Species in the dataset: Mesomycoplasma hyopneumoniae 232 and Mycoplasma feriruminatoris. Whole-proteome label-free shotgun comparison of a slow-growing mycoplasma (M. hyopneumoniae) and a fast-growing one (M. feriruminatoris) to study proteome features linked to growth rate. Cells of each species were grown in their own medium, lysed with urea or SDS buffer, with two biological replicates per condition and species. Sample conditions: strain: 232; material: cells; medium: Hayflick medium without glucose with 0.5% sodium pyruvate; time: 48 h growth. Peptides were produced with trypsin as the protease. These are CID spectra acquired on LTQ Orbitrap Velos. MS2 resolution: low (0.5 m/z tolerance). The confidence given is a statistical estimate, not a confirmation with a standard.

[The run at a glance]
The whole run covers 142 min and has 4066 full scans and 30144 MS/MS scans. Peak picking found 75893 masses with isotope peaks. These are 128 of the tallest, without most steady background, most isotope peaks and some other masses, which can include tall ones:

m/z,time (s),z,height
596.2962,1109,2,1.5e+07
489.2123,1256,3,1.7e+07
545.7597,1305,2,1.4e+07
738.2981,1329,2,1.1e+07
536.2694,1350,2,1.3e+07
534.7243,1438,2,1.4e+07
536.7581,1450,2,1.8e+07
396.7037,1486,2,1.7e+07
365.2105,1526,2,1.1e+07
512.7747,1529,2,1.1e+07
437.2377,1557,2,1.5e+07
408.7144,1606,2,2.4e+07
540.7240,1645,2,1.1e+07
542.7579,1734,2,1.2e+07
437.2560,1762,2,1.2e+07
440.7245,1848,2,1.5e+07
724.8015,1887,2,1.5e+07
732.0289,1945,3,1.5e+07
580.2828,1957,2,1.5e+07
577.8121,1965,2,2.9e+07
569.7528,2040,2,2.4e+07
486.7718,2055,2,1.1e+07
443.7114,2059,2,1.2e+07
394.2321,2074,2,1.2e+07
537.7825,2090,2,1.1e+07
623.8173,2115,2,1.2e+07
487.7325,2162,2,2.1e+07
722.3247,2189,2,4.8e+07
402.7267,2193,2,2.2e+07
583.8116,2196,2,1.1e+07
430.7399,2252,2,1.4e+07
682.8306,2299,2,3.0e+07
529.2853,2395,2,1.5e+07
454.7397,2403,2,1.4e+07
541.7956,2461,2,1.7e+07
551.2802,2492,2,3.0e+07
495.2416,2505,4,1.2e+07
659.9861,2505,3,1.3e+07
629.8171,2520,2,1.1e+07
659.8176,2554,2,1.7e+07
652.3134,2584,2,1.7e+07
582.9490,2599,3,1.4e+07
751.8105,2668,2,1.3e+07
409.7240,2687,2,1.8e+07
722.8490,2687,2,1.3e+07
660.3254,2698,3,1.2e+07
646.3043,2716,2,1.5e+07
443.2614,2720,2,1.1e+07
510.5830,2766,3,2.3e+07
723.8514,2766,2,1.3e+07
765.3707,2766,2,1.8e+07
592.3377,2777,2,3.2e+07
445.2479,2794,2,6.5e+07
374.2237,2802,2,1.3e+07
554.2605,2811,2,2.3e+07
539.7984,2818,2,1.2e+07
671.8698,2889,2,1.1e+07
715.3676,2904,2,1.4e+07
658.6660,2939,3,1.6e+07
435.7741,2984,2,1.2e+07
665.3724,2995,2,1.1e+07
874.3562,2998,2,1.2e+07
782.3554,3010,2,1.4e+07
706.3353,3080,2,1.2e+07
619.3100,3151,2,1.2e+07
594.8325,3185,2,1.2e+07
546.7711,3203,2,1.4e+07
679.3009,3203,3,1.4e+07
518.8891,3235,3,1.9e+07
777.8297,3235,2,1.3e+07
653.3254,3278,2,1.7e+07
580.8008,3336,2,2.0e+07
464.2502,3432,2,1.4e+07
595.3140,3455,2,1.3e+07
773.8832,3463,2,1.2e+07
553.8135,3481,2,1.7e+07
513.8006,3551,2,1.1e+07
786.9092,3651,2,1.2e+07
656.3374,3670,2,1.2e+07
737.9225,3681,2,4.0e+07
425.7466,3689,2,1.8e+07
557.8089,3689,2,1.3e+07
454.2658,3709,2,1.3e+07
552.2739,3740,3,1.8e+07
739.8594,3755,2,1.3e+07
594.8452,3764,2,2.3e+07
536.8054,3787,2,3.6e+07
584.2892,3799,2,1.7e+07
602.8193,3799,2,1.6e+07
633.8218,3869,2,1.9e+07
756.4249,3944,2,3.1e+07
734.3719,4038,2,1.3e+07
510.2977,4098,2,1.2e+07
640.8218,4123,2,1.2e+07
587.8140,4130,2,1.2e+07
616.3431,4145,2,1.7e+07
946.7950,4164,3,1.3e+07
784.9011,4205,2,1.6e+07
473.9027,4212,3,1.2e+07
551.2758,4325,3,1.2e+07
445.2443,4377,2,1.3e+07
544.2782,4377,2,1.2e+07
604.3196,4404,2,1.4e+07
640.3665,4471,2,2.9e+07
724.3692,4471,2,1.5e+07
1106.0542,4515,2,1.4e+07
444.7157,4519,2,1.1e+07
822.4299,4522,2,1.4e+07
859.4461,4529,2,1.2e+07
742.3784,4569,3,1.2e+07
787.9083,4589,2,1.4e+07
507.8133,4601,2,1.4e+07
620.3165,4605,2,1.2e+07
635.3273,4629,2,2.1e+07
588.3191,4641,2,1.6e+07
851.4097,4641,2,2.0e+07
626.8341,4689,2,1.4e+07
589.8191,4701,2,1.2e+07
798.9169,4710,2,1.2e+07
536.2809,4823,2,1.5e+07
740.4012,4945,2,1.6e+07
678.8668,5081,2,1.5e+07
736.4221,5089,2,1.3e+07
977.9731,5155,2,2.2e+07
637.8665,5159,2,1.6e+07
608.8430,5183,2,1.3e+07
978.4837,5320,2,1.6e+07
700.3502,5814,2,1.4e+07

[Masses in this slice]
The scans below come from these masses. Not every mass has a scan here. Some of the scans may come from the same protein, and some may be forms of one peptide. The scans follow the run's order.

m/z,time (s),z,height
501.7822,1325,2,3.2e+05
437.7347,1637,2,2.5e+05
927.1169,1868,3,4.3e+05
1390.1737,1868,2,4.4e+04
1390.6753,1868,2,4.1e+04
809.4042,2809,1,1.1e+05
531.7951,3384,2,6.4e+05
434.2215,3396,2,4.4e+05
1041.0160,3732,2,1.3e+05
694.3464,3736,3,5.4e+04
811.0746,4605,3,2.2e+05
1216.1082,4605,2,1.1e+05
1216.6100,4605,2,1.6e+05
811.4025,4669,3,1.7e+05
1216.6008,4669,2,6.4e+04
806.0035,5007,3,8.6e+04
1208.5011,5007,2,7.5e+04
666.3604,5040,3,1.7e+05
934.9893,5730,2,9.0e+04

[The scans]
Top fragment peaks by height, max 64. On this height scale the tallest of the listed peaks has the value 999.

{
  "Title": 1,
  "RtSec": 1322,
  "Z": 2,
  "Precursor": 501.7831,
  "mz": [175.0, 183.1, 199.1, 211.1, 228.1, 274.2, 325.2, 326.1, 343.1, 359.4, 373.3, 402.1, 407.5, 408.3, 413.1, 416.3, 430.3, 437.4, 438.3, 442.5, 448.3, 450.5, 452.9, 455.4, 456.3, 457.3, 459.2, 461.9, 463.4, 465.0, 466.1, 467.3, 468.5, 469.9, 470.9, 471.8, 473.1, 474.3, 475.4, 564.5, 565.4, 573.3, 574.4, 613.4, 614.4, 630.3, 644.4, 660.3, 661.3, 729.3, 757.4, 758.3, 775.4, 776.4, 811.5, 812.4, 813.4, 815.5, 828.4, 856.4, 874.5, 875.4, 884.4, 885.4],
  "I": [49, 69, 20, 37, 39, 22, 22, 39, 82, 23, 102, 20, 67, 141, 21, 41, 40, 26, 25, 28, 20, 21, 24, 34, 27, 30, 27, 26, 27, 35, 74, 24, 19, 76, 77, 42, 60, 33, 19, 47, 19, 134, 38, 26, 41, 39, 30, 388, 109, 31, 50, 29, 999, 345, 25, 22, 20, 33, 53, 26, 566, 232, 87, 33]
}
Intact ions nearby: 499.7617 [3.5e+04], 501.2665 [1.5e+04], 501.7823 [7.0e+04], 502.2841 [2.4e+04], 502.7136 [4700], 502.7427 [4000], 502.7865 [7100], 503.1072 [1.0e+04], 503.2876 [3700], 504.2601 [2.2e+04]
Proposed peptide: KVDSAEVVR
Assignment confidence: 99%
Also possible: none
From: DUF1410 domain-containing protein (mhp447, Q600K8, Mesomycoplasma hyopneumoniae)
Identified fragments: 211.1 = b2-NH3, 228.1 = b2, 274.2 = y2, 325.2 = b3-H2O, 326.1 = b3-NH3, 343.1 = b3, 373.3 = y3, 413.1 = b4-NH3, 430.3 = b4, 573.3 = y5, 574.4 = y5 13C, 630.3 = b6, 660.3 = y6, 661.3 = y6 13C, 729.3 = b7, 757.4 = y7-H2O, 775.4 = y7, 776.4 = y7 13C, 811.5 = b8-NH3, 828.4 = b8, 856.4 = y8-H2O, 874.5 = y8, 875.4 = y8 13C

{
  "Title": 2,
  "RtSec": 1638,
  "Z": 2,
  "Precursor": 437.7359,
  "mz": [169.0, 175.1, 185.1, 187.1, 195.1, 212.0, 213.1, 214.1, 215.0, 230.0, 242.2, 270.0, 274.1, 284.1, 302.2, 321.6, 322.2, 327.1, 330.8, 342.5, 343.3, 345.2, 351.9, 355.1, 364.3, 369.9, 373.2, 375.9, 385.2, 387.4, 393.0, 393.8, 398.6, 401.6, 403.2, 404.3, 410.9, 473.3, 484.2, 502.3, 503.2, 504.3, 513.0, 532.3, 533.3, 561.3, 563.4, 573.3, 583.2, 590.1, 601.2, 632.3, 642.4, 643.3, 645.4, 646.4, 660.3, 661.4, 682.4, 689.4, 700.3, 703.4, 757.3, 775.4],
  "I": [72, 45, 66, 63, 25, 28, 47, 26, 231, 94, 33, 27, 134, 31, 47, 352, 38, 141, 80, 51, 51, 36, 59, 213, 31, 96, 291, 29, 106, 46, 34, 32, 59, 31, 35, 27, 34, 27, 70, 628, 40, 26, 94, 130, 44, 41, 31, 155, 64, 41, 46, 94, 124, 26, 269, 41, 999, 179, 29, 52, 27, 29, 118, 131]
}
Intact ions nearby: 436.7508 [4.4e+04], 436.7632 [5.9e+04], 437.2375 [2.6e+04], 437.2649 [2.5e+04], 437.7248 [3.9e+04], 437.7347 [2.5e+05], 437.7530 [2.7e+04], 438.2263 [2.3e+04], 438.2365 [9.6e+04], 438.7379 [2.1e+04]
Compared with scan 1, the neutral mass is about 128.09 Da lighter. Shared peaks include that scan's y3, y5, y6 and y7. Shifted by that mass: that scan's b3 to 215.0 (b2 here), b4 to 302.2 (b3 here), b7 to 601.2 (b6 here), b8 to 700.3 (b7 here).
Proposed peptide: VDSAEVVR
Assignment confidence: 99%
Also possible: none
From: DUF1410 domain-containing protein (mhp447, Q600K8, Mesomycoplasma hyopneumoniae)
Identified fragments: 175.1 = y1, 187.1 = a2, 215.0 = b2, 274.1 = y2 or a3, 284.1 = b3-H2O, 302.2 = b3, 321.6 = y6-H2O++, 330.8 = y6++, 355.1 = b4-H2O, 373.2 = y3, 502.3 = y4, 503.2 = y4 13C, 573.3 = y5, 583.2 = b6-H2O, 601.2 = b6, 642.4 = y6-H2O, 660.3 = y6, 661.4 = y6 13C, 682.4 = b7-H2O, 700.3 = b7, 757.3 = y7-H2O, 775.4 = y7

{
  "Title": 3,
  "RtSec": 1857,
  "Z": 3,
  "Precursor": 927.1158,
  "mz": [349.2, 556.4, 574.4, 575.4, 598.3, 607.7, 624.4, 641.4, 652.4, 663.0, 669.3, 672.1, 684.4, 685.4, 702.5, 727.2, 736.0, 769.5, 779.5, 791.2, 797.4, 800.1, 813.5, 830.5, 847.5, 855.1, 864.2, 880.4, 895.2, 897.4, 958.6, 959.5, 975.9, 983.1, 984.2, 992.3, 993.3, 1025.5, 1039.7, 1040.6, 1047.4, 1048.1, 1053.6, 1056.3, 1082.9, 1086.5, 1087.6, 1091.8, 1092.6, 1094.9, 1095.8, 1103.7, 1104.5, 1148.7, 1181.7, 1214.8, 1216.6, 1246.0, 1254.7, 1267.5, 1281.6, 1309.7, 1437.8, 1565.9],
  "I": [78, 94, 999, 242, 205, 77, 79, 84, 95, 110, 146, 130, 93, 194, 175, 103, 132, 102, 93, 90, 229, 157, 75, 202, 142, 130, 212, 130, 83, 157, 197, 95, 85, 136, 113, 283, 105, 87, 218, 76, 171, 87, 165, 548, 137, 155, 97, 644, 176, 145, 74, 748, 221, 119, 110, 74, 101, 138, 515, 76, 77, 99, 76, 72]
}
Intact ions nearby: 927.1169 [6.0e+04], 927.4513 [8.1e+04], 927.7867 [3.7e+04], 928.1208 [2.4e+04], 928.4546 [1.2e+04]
Proposed peptide: GTNPDLAQQQQQQQQQQQQPQTTK
Assignment confidence: 99%
Also possible: none
From: DUF1410 domain-containing protein (mhp447, Q600K8, Mesomycoplasma hyopneumoniae)
Identified fragments: 349.2 = y3, 556.4 = y5-H2O, 574.4 = y5, 575.4 = y5 13C, 598.3 = b6, 641.4 = a7, 652.4 = b7-NH3, 669.3 = b7, 672.1 = y11++, 684.4 = y6-H2O, 685.4 = y6-NH3, 702.5 = y6, 736.0 = y12++, 779.5 = b8-H2O, 797.4 = b8, 800.1 = y13++, 813.5 = y7-NH3, 830.5 = y7, 847.5 = b15++, 855.1 = y14-H2O++, 864.2 = y14++, 897.4 = a9, 958.6 = y8, 959.5 = y8 13C, 983.1 = y16-H2O++, 992.3 = y16++, 1025.5 = a10, 1039.7 = b18++, 1053.6 = b10, 1056.3 = y17++, 1086.5 = y9, 1087.6 = y9 13C, 1091.8 = y18++, 1103.7 = b19++, 1181.7 = b11, 1214.8 = y10, 1281.6 = a12, 1309.7 = b12, 1437.8 = b13, 1565.9 = b14

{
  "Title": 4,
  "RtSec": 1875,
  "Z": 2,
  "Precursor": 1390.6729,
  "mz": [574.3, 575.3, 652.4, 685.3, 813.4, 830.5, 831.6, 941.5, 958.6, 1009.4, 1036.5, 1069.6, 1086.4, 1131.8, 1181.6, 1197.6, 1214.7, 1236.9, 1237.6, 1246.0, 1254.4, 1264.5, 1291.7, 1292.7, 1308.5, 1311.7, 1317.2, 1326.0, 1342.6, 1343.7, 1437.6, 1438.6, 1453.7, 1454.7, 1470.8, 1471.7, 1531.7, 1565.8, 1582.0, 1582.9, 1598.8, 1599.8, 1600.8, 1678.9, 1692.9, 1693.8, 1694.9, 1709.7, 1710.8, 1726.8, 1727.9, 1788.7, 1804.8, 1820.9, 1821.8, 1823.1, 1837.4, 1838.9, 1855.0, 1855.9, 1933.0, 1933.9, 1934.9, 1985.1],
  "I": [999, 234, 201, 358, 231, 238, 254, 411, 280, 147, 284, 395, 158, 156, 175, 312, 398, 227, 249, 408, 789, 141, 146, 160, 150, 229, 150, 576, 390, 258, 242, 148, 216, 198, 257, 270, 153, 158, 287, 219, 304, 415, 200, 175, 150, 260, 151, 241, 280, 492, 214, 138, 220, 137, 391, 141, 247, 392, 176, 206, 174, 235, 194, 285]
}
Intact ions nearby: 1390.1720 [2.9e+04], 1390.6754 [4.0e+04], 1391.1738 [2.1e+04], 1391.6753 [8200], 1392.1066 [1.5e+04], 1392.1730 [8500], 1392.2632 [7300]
Proposed peptide: GTNPDLAQQQQQQQQQQQQPQTTK as its M+1 isotope
Assignment confidence: 85%
Also possible: none
From: DUF1410 domain-containing protein (mhp447, Q600K8, Mesomycoplasma hyopneumoniae)
Identified fragments: 574.3 = y5, 575.3 = y5 13C, 652.4 = b7-NH3, 685.3 = y6-NH3, 813.4 = y7-NH3, 830.5 = y7, 958.6 = y8, 1036.5 = b10-NH3, 1086.4 = y9, 1181.6 = b11, 1214.7 = y10, 1254.4 = y21++, 1291.7 = b12-H2O, 1292.7 = b12-NH3, 1342.6 = y11, 1343.7 = y11 13C, 1437.6 = b13, 1438.6 = b13 13C, 1453.7 = y12-NH3, 1454.7 = y12-NH3 13C, 1470.8 = y12, 1471.7 = y12 13C, 1565.8 = b14, 1598.8 = y13, 1693.8 = b15, 1694.9 = b15 13C, 1709.7 = y14-NH3, 1710.8 = y14-NH3 13C, 1726.8 = y14, 1727.9 = y14 13C, 1804.8 = b16-NH3, 1821.8 = b16, 1855.0 = y15, 1855.9 = y15 13C, 1933.0 = b17-NH3, 1933.9 = b17-NH3 13C

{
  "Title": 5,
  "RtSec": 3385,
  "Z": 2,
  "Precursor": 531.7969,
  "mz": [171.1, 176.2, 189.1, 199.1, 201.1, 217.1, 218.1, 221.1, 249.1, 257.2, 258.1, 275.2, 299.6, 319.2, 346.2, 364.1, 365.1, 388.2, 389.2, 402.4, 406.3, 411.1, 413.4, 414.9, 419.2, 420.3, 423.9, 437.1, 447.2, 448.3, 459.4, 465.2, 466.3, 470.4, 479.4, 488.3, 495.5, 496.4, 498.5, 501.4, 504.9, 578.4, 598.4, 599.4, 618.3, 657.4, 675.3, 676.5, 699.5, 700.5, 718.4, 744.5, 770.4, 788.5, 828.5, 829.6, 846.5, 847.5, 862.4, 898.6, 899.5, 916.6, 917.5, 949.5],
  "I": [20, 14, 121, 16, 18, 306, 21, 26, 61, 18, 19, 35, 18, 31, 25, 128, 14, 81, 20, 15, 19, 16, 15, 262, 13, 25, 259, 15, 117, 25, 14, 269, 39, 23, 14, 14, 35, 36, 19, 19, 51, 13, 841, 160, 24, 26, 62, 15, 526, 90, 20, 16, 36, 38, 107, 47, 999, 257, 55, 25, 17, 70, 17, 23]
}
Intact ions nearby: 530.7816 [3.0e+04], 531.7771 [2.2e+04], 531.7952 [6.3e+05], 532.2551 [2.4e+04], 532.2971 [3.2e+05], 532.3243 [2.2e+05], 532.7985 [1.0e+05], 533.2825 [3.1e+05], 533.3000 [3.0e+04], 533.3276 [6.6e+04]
Proposed peptide: SEFTPIIQK
Assignment confidence: 99%
Also possible: none
From: DUF1410 domain-containing protein (mhp447, Q600K8, Mesomycoplasma hyopneumoniae)
Identified fragments: 189.1 = a2, 217.1 = b2, 275.2 = y2, 346.2 = b3-H2O, 364.1 = b3, 365.1 = b3 13C, 388.2 = y3, 389.2 = y3 13C, 414.9 = y7-H2O++, 423.9 = y7++, 447.2 = b4-H2O, 448.3 = b4-H2O 13C, 465.2 = b4, 466.3 = b4 13C, 598.4 = y5, 599.4 = y5 13C, 657.4 = b6-H2O, 675.3 = b6, 676.5 = b6 13C, 699.5 = y6, 700.5 = y6 13C, 770.4 = b7-H2O, 788.5 = b7, 828.5 = y7-H2O, 846.5 = y7, 847.5 = y7 13C, 898.6 = b8-H2O, 916.6 = b8, 917.5 = b8 13C

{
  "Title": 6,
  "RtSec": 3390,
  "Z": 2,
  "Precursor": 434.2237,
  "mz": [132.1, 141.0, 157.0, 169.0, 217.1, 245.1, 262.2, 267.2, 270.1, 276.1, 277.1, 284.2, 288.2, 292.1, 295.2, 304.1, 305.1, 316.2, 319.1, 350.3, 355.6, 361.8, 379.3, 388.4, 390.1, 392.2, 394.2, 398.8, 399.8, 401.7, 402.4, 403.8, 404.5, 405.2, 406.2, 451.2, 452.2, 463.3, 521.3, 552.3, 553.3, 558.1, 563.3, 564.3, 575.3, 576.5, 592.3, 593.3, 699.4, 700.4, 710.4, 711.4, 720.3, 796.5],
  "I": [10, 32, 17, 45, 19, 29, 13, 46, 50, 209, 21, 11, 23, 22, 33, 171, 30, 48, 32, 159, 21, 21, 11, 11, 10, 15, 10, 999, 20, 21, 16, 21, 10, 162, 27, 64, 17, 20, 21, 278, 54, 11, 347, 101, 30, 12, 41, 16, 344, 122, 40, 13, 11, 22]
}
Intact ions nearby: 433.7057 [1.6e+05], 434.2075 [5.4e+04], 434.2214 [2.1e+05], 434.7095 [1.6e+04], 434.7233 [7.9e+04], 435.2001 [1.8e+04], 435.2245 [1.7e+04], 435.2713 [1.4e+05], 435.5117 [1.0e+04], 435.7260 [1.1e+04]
Proposed peptide: APFFETR
Assignment confidence: 95%
Also possible: none
From: DUF1410 domain-containing protein (mhp447, Q600K8, Mesomycoplasma hyopneumoniae)
Identified fragments: 141.0 = a2, 169.0 = b2, 276.1 = y2, 288.2 = a3, 316.2 = b3, 350.3 = y5++, 398.8 = y6++, 405.2 = y3, 406.2 = y3 13C, 463.3 = b4, 552.3 = y4, 553.3 = y4 13C, 592.3 = b5, 593.3 = b5 13C, 699.4 = y5, 700.4 = y5 13C, 796.5 = y6

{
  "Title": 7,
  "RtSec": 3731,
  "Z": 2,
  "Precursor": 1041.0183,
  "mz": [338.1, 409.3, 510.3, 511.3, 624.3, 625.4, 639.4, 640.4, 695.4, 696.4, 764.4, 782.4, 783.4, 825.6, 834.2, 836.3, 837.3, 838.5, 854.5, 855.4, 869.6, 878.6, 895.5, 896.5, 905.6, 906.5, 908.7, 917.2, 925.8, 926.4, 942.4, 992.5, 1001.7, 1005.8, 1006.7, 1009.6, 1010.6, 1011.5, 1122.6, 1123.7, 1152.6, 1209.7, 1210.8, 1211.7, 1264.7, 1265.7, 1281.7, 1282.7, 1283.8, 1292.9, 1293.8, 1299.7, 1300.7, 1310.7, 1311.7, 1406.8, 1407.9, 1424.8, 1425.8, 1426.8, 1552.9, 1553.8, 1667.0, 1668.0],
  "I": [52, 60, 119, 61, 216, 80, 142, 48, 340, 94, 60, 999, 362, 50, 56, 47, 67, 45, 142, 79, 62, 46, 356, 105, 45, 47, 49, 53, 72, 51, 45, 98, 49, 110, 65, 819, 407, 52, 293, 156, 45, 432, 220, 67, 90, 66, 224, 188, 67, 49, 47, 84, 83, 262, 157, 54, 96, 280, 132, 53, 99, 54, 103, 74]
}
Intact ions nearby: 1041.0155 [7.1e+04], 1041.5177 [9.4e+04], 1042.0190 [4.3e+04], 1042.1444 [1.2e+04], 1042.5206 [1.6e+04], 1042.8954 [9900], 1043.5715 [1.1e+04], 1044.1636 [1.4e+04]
Proposed peptide: ETLANQNTSLNLSANTAYR
Assignment confidence: 99%
Also possible: none
From: DUF1410 domain-containing protein (mhp447, Q600K8, Mesomycoplasma hyopneumoniae)
Identified fragments: 338.1 = y2, 409.3 = y3, 510.3 = y4, 624.3 = y5, 625.4 = y5 13C, 639.4 = b6-H2O, 695.4 = y6, 696.4 = y6 13C, 764.4 = y7-H2O, 782.4 = y7, 783.4 = y7 13C, 834.2 = y15++, 854.5 = b8-H2O, 869.6 = y16++, 878.6 = y8-NH3, 895.5 = y8, 896.5 = y8 13C, 942.4 = b9-NH3, 992.5 = y9-NH3, 1009.6 = y9, 1010.6 = y9 13C, 1122.6 = y10, 1123.7 = y10 13C, 1209.7 = y11, 1210.8 = y11 13C, 1281.7 = b12-H2O, 1299.7 = b12, 1300.7 = b12 13C, 1310.7 = y12, 1311.7 = y12 13C, 1406.8 = y13-H2O, 1424.8 = y13, 1425.8 = y13 13C, 1552.9 = y14, 1667.0 = y15, 1668.0 = y15 13C

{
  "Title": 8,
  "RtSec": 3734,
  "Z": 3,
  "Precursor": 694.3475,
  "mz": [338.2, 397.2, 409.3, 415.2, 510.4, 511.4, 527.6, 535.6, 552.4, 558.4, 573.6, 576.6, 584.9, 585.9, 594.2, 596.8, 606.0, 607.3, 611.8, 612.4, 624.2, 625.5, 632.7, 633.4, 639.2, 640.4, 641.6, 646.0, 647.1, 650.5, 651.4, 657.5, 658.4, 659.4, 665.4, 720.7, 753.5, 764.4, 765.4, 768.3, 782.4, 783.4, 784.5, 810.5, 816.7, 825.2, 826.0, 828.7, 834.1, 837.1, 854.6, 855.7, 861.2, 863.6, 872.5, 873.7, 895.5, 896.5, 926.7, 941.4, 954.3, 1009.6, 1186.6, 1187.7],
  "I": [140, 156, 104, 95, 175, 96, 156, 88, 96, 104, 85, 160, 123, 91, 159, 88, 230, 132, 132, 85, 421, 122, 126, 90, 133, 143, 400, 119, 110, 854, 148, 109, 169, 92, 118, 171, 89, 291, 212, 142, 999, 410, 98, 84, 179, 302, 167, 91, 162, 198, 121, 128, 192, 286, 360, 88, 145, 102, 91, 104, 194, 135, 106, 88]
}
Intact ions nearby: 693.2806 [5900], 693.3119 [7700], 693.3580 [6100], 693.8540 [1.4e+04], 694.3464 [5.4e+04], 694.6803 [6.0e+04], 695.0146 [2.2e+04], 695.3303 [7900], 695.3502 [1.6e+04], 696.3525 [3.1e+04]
The same neutral mass as scan 7, at another charge and at about the same time. Recurring here: that scan's y2, y3, y4, y5, y7, y8, y9 and y15++.
Proposed peptide: ETLANQNTSLNLSANTAYR
Assignment confidence: 99%
Also possible: none
From: DUF1410 domain-containing protein (mhp447, Q600K8, Mesomycoplasma hyopneumoniae)
Identified fragments: 338.2 = y2, 409.3 = y3, 415.2 = b4, 510.4 = y4, 594.2 = b11++, 624.2 = y5, 640.4 = b6-NH3, 641.6 = b12-H2O++, 650.5 = b12++, 657.5 = b6, 782.4 = y7, 783.4 = y7 13C, 825.2 = y15-H2O++, 834.1 = y15++, 837.1 = b16++, 872.5 = b8 or b17++, 895.5 = y8, 896.5 = y8 13C, 954.3 = b18++, 1009.6 = y9, 1186.6 = b11, 1187.7 = b11 13C

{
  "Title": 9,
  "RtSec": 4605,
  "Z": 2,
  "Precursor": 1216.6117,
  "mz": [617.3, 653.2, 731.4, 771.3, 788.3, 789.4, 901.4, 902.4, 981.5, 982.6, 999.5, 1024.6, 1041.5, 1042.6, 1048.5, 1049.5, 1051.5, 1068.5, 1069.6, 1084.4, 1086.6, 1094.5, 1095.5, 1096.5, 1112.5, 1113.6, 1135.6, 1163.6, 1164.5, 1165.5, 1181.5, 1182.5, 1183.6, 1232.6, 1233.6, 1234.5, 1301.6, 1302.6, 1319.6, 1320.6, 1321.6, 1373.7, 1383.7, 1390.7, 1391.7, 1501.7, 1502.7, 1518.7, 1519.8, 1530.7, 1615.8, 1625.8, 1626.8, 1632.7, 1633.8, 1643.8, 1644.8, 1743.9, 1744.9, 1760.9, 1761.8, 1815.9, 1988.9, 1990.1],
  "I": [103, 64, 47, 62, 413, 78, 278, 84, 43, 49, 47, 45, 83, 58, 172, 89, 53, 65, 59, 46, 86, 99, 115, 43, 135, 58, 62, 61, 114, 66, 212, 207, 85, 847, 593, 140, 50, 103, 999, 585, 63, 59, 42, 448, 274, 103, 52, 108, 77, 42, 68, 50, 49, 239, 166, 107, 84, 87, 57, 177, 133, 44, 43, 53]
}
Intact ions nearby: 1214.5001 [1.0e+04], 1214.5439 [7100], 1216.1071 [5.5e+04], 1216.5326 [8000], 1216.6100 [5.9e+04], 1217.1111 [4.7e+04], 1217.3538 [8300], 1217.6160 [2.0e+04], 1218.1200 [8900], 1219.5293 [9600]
Proposed peptide: IDTIDIQNQASPSFLGNGGQEVK as its M+1 isotope
Assignment confidence: 99%
Also possible: none
From: DUF1410 domain-containing protein (mhp447, Q600K8, Mesomycoplasma hyopneumoniae)
Identified fragments: 617.3 = y6, 653.2 = b6-H2O, 731.4 = y7, 788.3 = y8, 789.4 = y8 13C, 901.4 = y9, 902.4 = y9 13C, 1024.6 = b9-NH3, 1041.5 = b9, 1042.6 = b9 13C, 1048.5 = y10, 1049.5 = y10 13C, 1051.5 = y20++, 1094.5 = b10-H2O, 1095.5 = b10-NH3, 1096.5 = b10-NH3 13C, 1112.5 = b10, 1113.6 = b10 13C, 1135.6 = y11, 1181.5 = b11-H2O, 1232.6 = y12, 1233.6 = y12 13C, 1301.6 = y13-H2O, 1302.6 = y13-NH3, 1319.6 = y13, 1320.6 = y13 13C, 1373.7 = y14-NH3, 1383.7 = b13, 1390.7 = y14, 1391.7 = y14 13C, 1501.7 = y15-NH3, 1518.7 = y15, 1519.8 = y15 13C, 1530.7 = b14, 1625.8 = b15-H2O, 1632.7 = y16, 1633.8 = y16 13C, 1643.8 = b15, 1644.8 = b15 13C, 1760.9 = y17, 1761.8 = y17 13C, 1988.9 = y19, 1990.1 = y19 13C

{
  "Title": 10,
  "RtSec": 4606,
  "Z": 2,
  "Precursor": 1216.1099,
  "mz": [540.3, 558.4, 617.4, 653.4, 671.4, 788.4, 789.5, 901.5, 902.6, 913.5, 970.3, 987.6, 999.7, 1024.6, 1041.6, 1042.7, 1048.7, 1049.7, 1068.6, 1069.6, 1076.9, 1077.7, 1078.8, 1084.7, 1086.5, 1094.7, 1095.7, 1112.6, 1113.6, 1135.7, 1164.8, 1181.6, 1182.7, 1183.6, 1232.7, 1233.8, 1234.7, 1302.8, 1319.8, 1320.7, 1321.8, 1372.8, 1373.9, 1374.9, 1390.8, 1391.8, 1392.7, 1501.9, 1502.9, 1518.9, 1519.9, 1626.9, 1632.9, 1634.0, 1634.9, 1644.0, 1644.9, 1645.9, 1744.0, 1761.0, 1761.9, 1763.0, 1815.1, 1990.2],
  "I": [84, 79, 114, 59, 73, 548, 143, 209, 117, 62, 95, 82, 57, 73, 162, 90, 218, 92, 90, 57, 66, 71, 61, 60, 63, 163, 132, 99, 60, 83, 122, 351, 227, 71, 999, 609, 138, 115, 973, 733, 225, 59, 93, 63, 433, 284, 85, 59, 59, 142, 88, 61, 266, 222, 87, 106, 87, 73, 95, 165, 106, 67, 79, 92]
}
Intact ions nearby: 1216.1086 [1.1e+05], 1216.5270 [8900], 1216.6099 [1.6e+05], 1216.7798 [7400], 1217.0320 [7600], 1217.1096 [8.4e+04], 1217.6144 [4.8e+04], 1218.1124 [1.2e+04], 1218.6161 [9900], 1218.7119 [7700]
Proposed peptide: IDTIDIQNQASPSFLGNGGQEVK
Assignment confidence: 99%
Also possible: none
From: DUF1410 domain-containing protein (mhp447, Q600K8, Mesomycoplasma hyopneumoniae)
Identified fragments: 540.3 = b5-H2O, 558.4 = b5, 617.4 = y6, 653.4 = b6-H2O, 671.4 = b6, 788.4 = y8, 789.5 = y8 13C, 901.5 = y9, 902.6 = y9 13C, 913.5 = b8, 1024.6 = b9-NH3, 1041.6 = b9, 1042.7 = b9 13C, 1048.7 = y10, 1049.7 = y10 13C, 1084.7 = a10, 1094.7 = b10-H2O, 1112.6 = b10, 1113.6 = b10 13C, 1135.7 = y11, 1181.6 = b11-H2O, 1232.7 = y12, 1233.8 = y12 13C, 1319.8 = y13, 1320.7 = y13 13C, 1372.8 = y14-H2O, 1390.8 = y14, 1391.8 = y14 13C, 1501.9 = y15-NH3, 1502.9 = y15-NH3 13C, 1518.9 = y15, 1519.9 = y15 13C, 1626.9 = b15-NH3, 1632.9 = y16, 1634.0 = y16 13C, 1644.0 = b15, 1644.9 = b15 13C, 1761.0 = y17, 1761.9 = y17 13C, 1815.1 = b17

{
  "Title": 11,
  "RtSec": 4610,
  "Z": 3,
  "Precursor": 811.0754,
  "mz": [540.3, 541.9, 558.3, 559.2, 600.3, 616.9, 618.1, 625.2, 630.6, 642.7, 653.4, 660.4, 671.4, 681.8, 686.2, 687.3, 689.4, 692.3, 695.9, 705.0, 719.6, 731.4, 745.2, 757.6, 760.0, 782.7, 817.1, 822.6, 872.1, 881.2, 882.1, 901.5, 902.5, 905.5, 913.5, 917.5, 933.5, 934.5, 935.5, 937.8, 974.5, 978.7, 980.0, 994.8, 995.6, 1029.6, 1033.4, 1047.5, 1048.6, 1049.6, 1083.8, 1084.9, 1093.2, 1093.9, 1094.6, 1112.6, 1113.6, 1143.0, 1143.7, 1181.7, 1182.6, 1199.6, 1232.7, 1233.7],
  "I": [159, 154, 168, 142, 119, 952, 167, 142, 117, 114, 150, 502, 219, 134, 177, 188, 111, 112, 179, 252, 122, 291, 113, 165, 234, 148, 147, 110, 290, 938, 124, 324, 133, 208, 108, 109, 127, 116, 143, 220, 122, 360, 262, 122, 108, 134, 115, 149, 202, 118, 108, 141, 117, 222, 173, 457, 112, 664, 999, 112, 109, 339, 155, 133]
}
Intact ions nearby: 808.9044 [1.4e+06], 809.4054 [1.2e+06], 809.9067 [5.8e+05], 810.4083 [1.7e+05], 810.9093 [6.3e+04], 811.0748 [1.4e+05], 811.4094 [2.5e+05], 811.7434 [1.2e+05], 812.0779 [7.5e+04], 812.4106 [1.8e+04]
Same neutral mass as scan 10, in a different charge state and at about the same time. The peaks in common include that scan's b5, b6, b8, b10, y9, y10 and y12.
Proposed peptide: IDTIDIQNQASPSFLGNGGQEVK
Assignment confidence: 99%
Also possible: none
From: DUF1410 domain-containing protein (mhp447, Q600K8, Mesomycoplasma hyopneumoniae)
Identified fragments: 558.3 = b5, 600.3 = b11++ or y6-NH3, 616.9 = y12++, 660.4 = y13++, 671.4 = b6, 692.3 = b13++, 695.9 = y14++, 731.4 = y7, 760.0 = y15++, 817.1 = y16++, 822.6 = b15++, 881.2 = y17++, 901.5 = y9, 902.5 = y9 13C, 913.5 = b8, 1048.6 = y10, 1049.6 = y10 13C, 1094.6 = b10-H2O, 1112.6 = b10, 1113.6 = b10 13C, 1143.0 = b22++, 1199.6 = b11, 1232.7 = y12, 1233.7 = y12 13C

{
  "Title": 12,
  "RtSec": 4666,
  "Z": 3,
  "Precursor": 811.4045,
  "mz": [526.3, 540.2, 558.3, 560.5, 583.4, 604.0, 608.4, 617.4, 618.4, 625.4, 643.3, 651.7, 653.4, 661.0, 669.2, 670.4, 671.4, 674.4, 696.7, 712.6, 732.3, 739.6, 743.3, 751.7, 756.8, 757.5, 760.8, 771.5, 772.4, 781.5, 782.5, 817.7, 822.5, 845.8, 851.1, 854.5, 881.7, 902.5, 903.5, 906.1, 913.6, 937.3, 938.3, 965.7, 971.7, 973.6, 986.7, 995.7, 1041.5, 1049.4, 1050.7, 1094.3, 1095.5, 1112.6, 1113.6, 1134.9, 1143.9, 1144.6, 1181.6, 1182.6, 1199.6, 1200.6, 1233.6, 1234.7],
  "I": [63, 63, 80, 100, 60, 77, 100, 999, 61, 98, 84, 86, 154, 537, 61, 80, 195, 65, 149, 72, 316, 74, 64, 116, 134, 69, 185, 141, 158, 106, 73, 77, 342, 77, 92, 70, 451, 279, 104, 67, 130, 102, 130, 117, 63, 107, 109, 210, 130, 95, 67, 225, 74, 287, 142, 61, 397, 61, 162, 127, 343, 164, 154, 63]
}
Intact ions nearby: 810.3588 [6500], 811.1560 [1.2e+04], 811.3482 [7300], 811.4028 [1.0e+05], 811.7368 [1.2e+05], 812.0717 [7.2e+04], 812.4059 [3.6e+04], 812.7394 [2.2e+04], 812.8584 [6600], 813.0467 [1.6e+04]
Against scan 10, this peptide measures about 0.99 Da heavier. Recurring here: scan 10's b5, b6, b8, b9, b10 and y6.
Proposed peptide: IDTIDIQNQASPSFLGN(deam)GGQEVK
Assignment confidence: 60%
Also possible: IDTIDIQNQASPSFLGNGGQ(deam)EVK [10%]
The peaks do not settle the modification site.
From: DUF1410 domain-containing protein (mhp447, Q600K8, Mesomycoplasma hyopneumoniae), if the peptide is right
Identified fragments (top candidate): 540.2 = b5-H2O, 558.3 = b5, 560.5 = y5 or y11-NH3++, 617.4 = y6, 618.4 = y6 13C, 653.4 = b6-H2O, 661.0 = y13++, 671.4 = b6, 696.7 = y14++, 732.3 = y7, 772.4 = y8-NH3, 781.5 = b7-H2O, 817.7 = y16++, 822.5 = b15++, 851.1 = b16++, 881.7 = y17++, 902.5 = y9, 903.5 = y9 13C, 913.6 = b8, 938.3 = y18++, 965.7 = b19++, 986.7 = y19-H2O++, 995.7 = y19++, 1041.5 = b9, 1112.6 = b10, 1113.6 = b10 13C, 1143.9 = b22++, 1181.6 = b11-H2O, 1182.6 = b11-H2O 13C, 1199.6 = b11, 1200.6 = b11 13C, 1233.6 = y12, 1234.7 = y12 13C

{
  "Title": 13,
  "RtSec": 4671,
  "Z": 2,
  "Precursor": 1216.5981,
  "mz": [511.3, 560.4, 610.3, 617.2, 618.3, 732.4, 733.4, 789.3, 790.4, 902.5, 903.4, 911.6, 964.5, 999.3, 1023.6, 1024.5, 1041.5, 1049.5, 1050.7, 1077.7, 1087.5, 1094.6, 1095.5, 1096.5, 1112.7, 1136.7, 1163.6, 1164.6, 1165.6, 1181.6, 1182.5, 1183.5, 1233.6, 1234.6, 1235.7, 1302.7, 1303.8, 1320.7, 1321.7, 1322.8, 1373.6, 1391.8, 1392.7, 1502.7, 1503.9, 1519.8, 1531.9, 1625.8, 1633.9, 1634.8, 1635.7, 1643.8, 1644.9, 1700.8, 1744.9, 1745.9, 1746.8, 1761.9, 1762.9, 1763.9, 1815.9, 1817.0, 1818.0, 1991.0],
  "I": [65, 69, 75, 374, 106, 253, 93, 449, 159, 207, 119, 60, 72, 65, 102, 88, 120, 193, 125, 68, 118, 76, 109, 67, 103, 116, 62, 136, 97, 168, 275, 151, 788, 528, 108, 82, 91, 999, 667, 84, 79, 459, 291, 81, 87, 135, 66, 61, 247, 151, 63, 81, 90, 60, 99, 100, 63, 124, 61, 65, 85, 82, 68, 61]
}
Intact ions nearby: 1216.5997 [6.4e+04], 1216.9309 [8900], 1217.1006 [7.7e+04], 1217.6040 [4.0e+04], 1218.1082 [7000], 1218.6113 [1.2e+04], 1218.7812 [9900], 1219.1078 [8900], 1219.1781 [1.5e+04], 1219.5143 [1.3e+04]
Compared with scan 10, this peptide measures about 0.98 Da heavier. Shared peaks include that scan's b9, b10, b15 and y6.
Proposed peptide: IDTIDIQNQASPSFLGN(deam)GGQEVK
Assignment confidence: 95%
Also possible: none
From: DUF1410 domain-containing protein (mhp447, Q600K8, Mesomycoplasma hyopneumoniae)
Identified fragments: 560.4 = y5, 617.2 = y6, 618.3 = y6 13C, 732.4 = y7, 733.4 = y7 13C, 789.3 = y8, 790.4 = y8 13C, 902.5 = y9, 903.4 = y9 13C, 1023.6 = b9-H2O, 1041.5 = b9, 1049.5 = y10, 1050.7 = y10 13C, 1094.6 = b10-H2O, 1095.5 = b10-NH3, 1096.5 = b10-NH3 13C, 1112.7 = b10, 1136.7 = y11, 1181.6 = b11-H2O, 1182.5 = b11-NH3, 1183.5 = b11-NH3 13C, 1233.6 = y12, 1234.6 = y12 13C, 1302.7 = y13-H2O, 1303.8 = y13-NH3, 1320.7 = y13, 1321.7 = y13 13C, 1373.6 = y14-H2O, 1391.8 = y14, 1392.7 = y14 13C, 1502.7 = y15-NH3 or a14, 1519.8 = y15, 1625.8 = b15-H2O, 1633.9 = y16, 1634.8 = y16 13C, 1643.8 = b15, 1644.9 = b15 13C, 1700.8 = b16, 1744.9 = y17-NH3, 1745.9 = y17-NH3 13C, 1761.9 = y17, 1762.9 = y17 13C, 1815.9 = b17, 1817.0 = b17 13C

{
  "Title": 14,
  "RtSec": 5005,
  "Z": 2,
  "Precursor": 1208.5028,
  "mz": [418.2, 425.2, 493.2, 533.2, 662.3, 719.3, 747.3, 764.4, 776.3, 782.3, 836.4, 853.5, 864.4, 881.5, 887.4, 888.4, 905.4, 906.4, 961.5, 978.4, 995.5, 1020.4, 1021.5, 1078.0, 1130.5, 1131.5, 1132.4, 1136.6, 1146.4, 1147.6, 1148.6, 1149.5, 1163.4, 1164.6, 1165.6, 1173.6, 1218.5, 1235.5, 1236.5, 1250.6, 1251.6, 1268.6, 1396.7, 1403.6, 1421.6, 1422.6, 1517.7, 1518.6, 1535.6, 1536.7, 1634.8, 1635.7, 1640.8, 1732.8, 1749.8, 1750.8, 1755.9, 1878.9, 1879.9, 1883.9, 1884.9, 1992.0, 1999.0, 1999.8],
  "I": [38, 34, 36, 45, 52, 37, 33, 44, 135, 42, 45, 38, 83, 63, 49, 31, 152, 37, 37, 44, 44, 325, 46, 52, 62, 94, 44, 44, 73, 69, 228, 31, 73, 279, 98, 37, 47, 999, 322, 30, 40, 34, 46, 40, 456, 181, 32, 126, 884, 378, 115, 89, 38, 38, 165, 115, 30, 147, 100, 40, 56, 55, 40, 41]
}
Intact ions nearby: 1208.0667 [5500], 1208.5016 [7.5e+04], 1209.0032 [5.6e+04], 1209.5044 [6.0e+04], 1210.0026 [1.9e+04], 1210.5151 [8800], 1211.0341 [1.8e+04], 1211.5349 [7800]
Proposed peptide: FNYLEDVNWSQDENEDADGR
Assignment confidence: 99%
Also possible: none
From: DUF1410 domain-containing protein (mhp447, Q600K8, Mesomycoplasma hyopneumoniae)
Identified fragments: 418.2 = y4, 425.2 = b3, 533.2 = y5, 662.3 = y6, 764.4 = b6-H2O, 776.3 = y7, 782.3 = b6, 853.5 = a7, 864.4 = b7-NH3, 881.5 = b7, 887.4 = y8-H2O, 905.4 = y8, 906.4 = y8 13C, 978.4 = b8-NH3, 995.5 = b8, 1020.4 = y9, 1021.5 = y9 13C, 1078.0 = y18++, 1130.5 = y10-H2O, 1131.5 = y10-NH3, 1132.4 = y10-NH3 13C, 1148.6 = y10, 1149.5 = y10 13C, 1163.4 = b9-H2O, 1164.6 = b9-NH3, 1165.6 = b9-NH3 13C, 1218.5 = y11-NH3, 1235.5 = y11, 1236.5 = y11 13C, 1250.6 = b10-H2O, 1251.6 = b10-NH3, 1268.6 = b10, 1396.7 = b11, 1403.6 = y12-H2O, 1421.6 = y12, 1422.6 = y12 13C, 1517.7 = y13-H2O, 1518.6 = y13-NH3, 1535.6 = y13, 1536.7 = y13 13C, 1634.8 = y14, 1635.7 = y14 13C, 1640.8 = b13, 1732.8 = y15-NH3, 1749.8 = y15, 1750.8 = y15 13C, 1878.9 = y16, 1879.9 = y16 13C, 1883.9 = b15, 1884.9 = b15 13C

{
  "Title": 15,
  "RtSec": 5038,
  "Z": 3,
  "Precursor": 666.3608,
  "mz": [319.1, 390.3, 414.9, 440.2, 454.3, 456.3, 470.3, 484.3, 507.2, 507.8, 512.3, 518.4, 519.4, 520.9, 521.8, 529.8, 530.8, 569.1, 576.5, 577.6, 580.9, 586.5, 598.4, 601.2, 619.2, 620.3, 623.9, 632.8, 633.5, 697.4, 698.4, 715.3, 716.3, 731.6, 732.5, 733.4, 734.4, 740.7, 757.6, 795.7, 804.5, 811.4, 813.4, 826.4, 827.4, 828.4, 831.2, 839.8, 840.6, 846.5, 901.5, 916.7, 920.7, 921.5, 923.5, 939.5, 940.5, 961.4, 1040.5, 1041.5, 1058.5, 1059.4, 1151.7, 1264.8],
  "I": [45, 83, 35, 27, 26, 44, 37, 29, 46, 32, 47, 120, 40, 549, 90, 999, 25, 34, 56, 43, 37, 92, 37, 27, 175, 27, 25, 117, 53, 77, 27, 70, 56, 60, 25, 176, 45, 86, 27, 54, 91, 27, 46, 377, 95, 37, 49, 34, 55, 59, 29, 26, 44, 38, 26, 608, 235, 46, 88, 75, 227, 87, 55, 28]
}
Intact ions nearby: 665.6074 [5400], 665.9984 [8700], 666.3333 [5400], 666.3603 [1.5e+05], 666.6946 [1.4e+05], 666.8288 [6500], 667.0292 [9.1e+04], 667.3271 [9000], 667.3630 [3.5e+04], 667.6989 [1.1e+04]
Proposed peptide: KLEIGGVEIPDLNTQAGSR
Assignment confidence: 99%
Also possible: none
From: DUF1410 domain-containing protein (mhp447, Q600K8, Mesomycoplasma hyopneumoniae)
Identified fragments: 319.1 = y3, 390.3 = y4, 470.3 = b9++, 484.3 = b4, 518.4 = y5, 519.4 = y5 13C, 520.9 = y10-H2O++, 529.8 = y10++, 576.5 = b11++, 586.5 = y11++, 598.4 = b6, 619.2 = y6, 620.3 = y6 13C, 632.8 = b12++, 697.4 = b7, 698.4 = b7 13C, 715.3 = y7-H2O, 733.4 = y7, 734.4 = y7 13C, 740.7 = b14++, 757.6 = y15++, 804.5 = b15++, 826.4 = b8, 827.4 = b8 13C, 846.5 = y8, 939.5 = b9, 940.5 = b9 13C, 961.4 = y9, 1040.5 = y10-H2O, 1058.5 = y10, 1059.4 = y10 13C, 1151.7 = b11, 1264.8 = b12

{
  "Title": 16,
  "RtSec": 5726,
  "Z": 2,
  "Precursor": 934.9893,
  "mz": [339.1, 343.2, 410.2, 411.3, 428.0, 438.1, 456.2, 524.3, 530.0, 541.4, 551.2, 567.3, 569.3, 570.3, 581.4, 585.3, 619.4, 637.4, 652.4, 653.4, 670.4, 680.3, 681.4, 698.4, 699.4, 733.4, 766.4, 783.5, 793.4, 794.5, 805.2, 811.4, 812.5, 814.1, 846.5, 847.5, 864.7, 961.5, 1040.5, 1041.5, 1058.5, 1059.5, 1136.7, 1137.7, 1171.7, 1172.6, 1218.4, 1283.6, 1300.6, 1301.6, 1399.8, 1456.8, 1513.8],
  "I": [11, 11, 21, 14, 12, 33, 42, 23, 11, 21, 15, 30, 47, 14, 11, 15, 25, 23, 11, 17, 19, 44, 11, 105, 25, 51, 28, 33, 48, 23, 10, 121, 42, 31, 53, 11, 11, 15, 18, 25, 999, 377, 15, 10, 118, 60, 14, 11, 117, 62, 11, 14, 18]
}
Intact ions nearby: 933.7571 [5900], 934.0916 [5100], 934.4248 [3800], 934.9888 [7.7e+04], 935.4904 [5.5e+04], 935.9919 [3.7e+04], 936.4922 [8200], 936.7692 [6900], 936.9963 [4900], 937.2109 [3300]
Relative to scan 15, the neutral mass is about 128.10 Da lighter. The peaks in common include scan 15's y6, y7, y8 and y10. Shifted by that mass: scan 15's b7 to 569.3 (b6 here), b8 to 698.4 (b7 here), b9 to 811.4 (b8 here).
Proposed peptide: LEIGGVEIPDLNTQAGSR
Assignment confidence: 99%
Also possible: none
From: DUF1410 domain-containing protein (mhp447, Q600K8, Mesomycoplasma hyopneumoniae)
Identified fragments: 541.4 = a6, 569.3 = b6, 570.3 = b6 13C, 619.4 = y6, 680.3 = b7-H2O, 681.4 = b7-H2O 13C, 698.4 = b7, 699.4 = b7 13C, 733.4 = y7, 783.5 = a8, 793.4 = b8-H2O, 811.4 = b8, 812.5 = b8 13C, 814.1 = y16++, 846.5 = y8, 847.5 = y8 13C, 1041.5 = y10-NH3, 1058.5 = y10, 1059.5 = y10 13C, 1171.7 = y11, 1172.6 = y11 13C, 1300.6 = y12, 1301.6 = y12 13C

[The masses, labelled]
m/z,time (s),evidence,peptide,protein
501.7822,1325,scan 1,KVDSAEVVR,mhp447
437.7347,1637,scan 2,VDSAEVVR,mhp447
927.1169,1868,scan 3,GTNPDLAQQQQQQQQQQQQPQTTK,mhp447
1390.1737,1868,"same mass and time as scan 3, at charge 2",GTNPDLAQQQQQQQQQQQQPQTTK,mhp447
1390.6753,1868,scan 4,GTNPDLAQQQQQQQQQQQQPQTTK as its M+1 isotope,mhp447
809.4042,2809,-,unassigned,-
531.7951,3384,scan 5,SEFTPIIQK,mhp447
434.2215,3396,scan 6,APFFETR,mhp447
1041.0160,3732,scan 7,ETLANQNTSLNLSANTAYR,mhp447
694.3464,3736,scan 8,ETLANQNTSLNLSANTAYR,mhp447
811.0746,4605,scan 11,IDTIDIQNQASPSFLGNGGQEVK,mhp447
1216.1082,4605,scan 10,IDTIDIQNQASPSFLGNGGQEVK,mhp447
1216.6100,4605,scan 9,IDTIDIQNQASPSFLGNGGQEVK as its M+1 isotope,mhp447
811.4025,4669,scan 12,IDTIDIQNQASPSFLGN(deam)GGQEVK (uncertain),"mhp447, if the peptide is right"
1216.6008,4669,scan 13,IDTIDIQNQASPSFLGN(deam)GGQEVK,mhp447
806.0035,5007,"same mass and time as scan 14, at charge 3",FNYLEDVNWSQDENEDADGR,mhp447
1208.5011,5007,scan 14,FNYLEDVNWSQDENEDADGR,mhp447
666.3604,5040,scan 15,KLEIGGVEIPDLNTQAGSR,mhp447
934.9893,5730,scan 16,LEIGGVEIPDLNTQAGSR,mhp447

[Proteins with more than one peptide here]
- Scans 1, 2, 3, 4, 5, 6, 7, 8, 9, 10, 11, 13, 14, 15 and 16: 10 peptides of DUF1410 domain-containing protein (mhp447, Q600K8, Mesomycoplasma hyopneumoniae). These scans cover residues 2502-2525, 2542-2560, 2591-2622, 2629-2635, 2638-2657, 2727-2745 and 2755-2763 of its 3969 residues. Scan 12 may belong here too.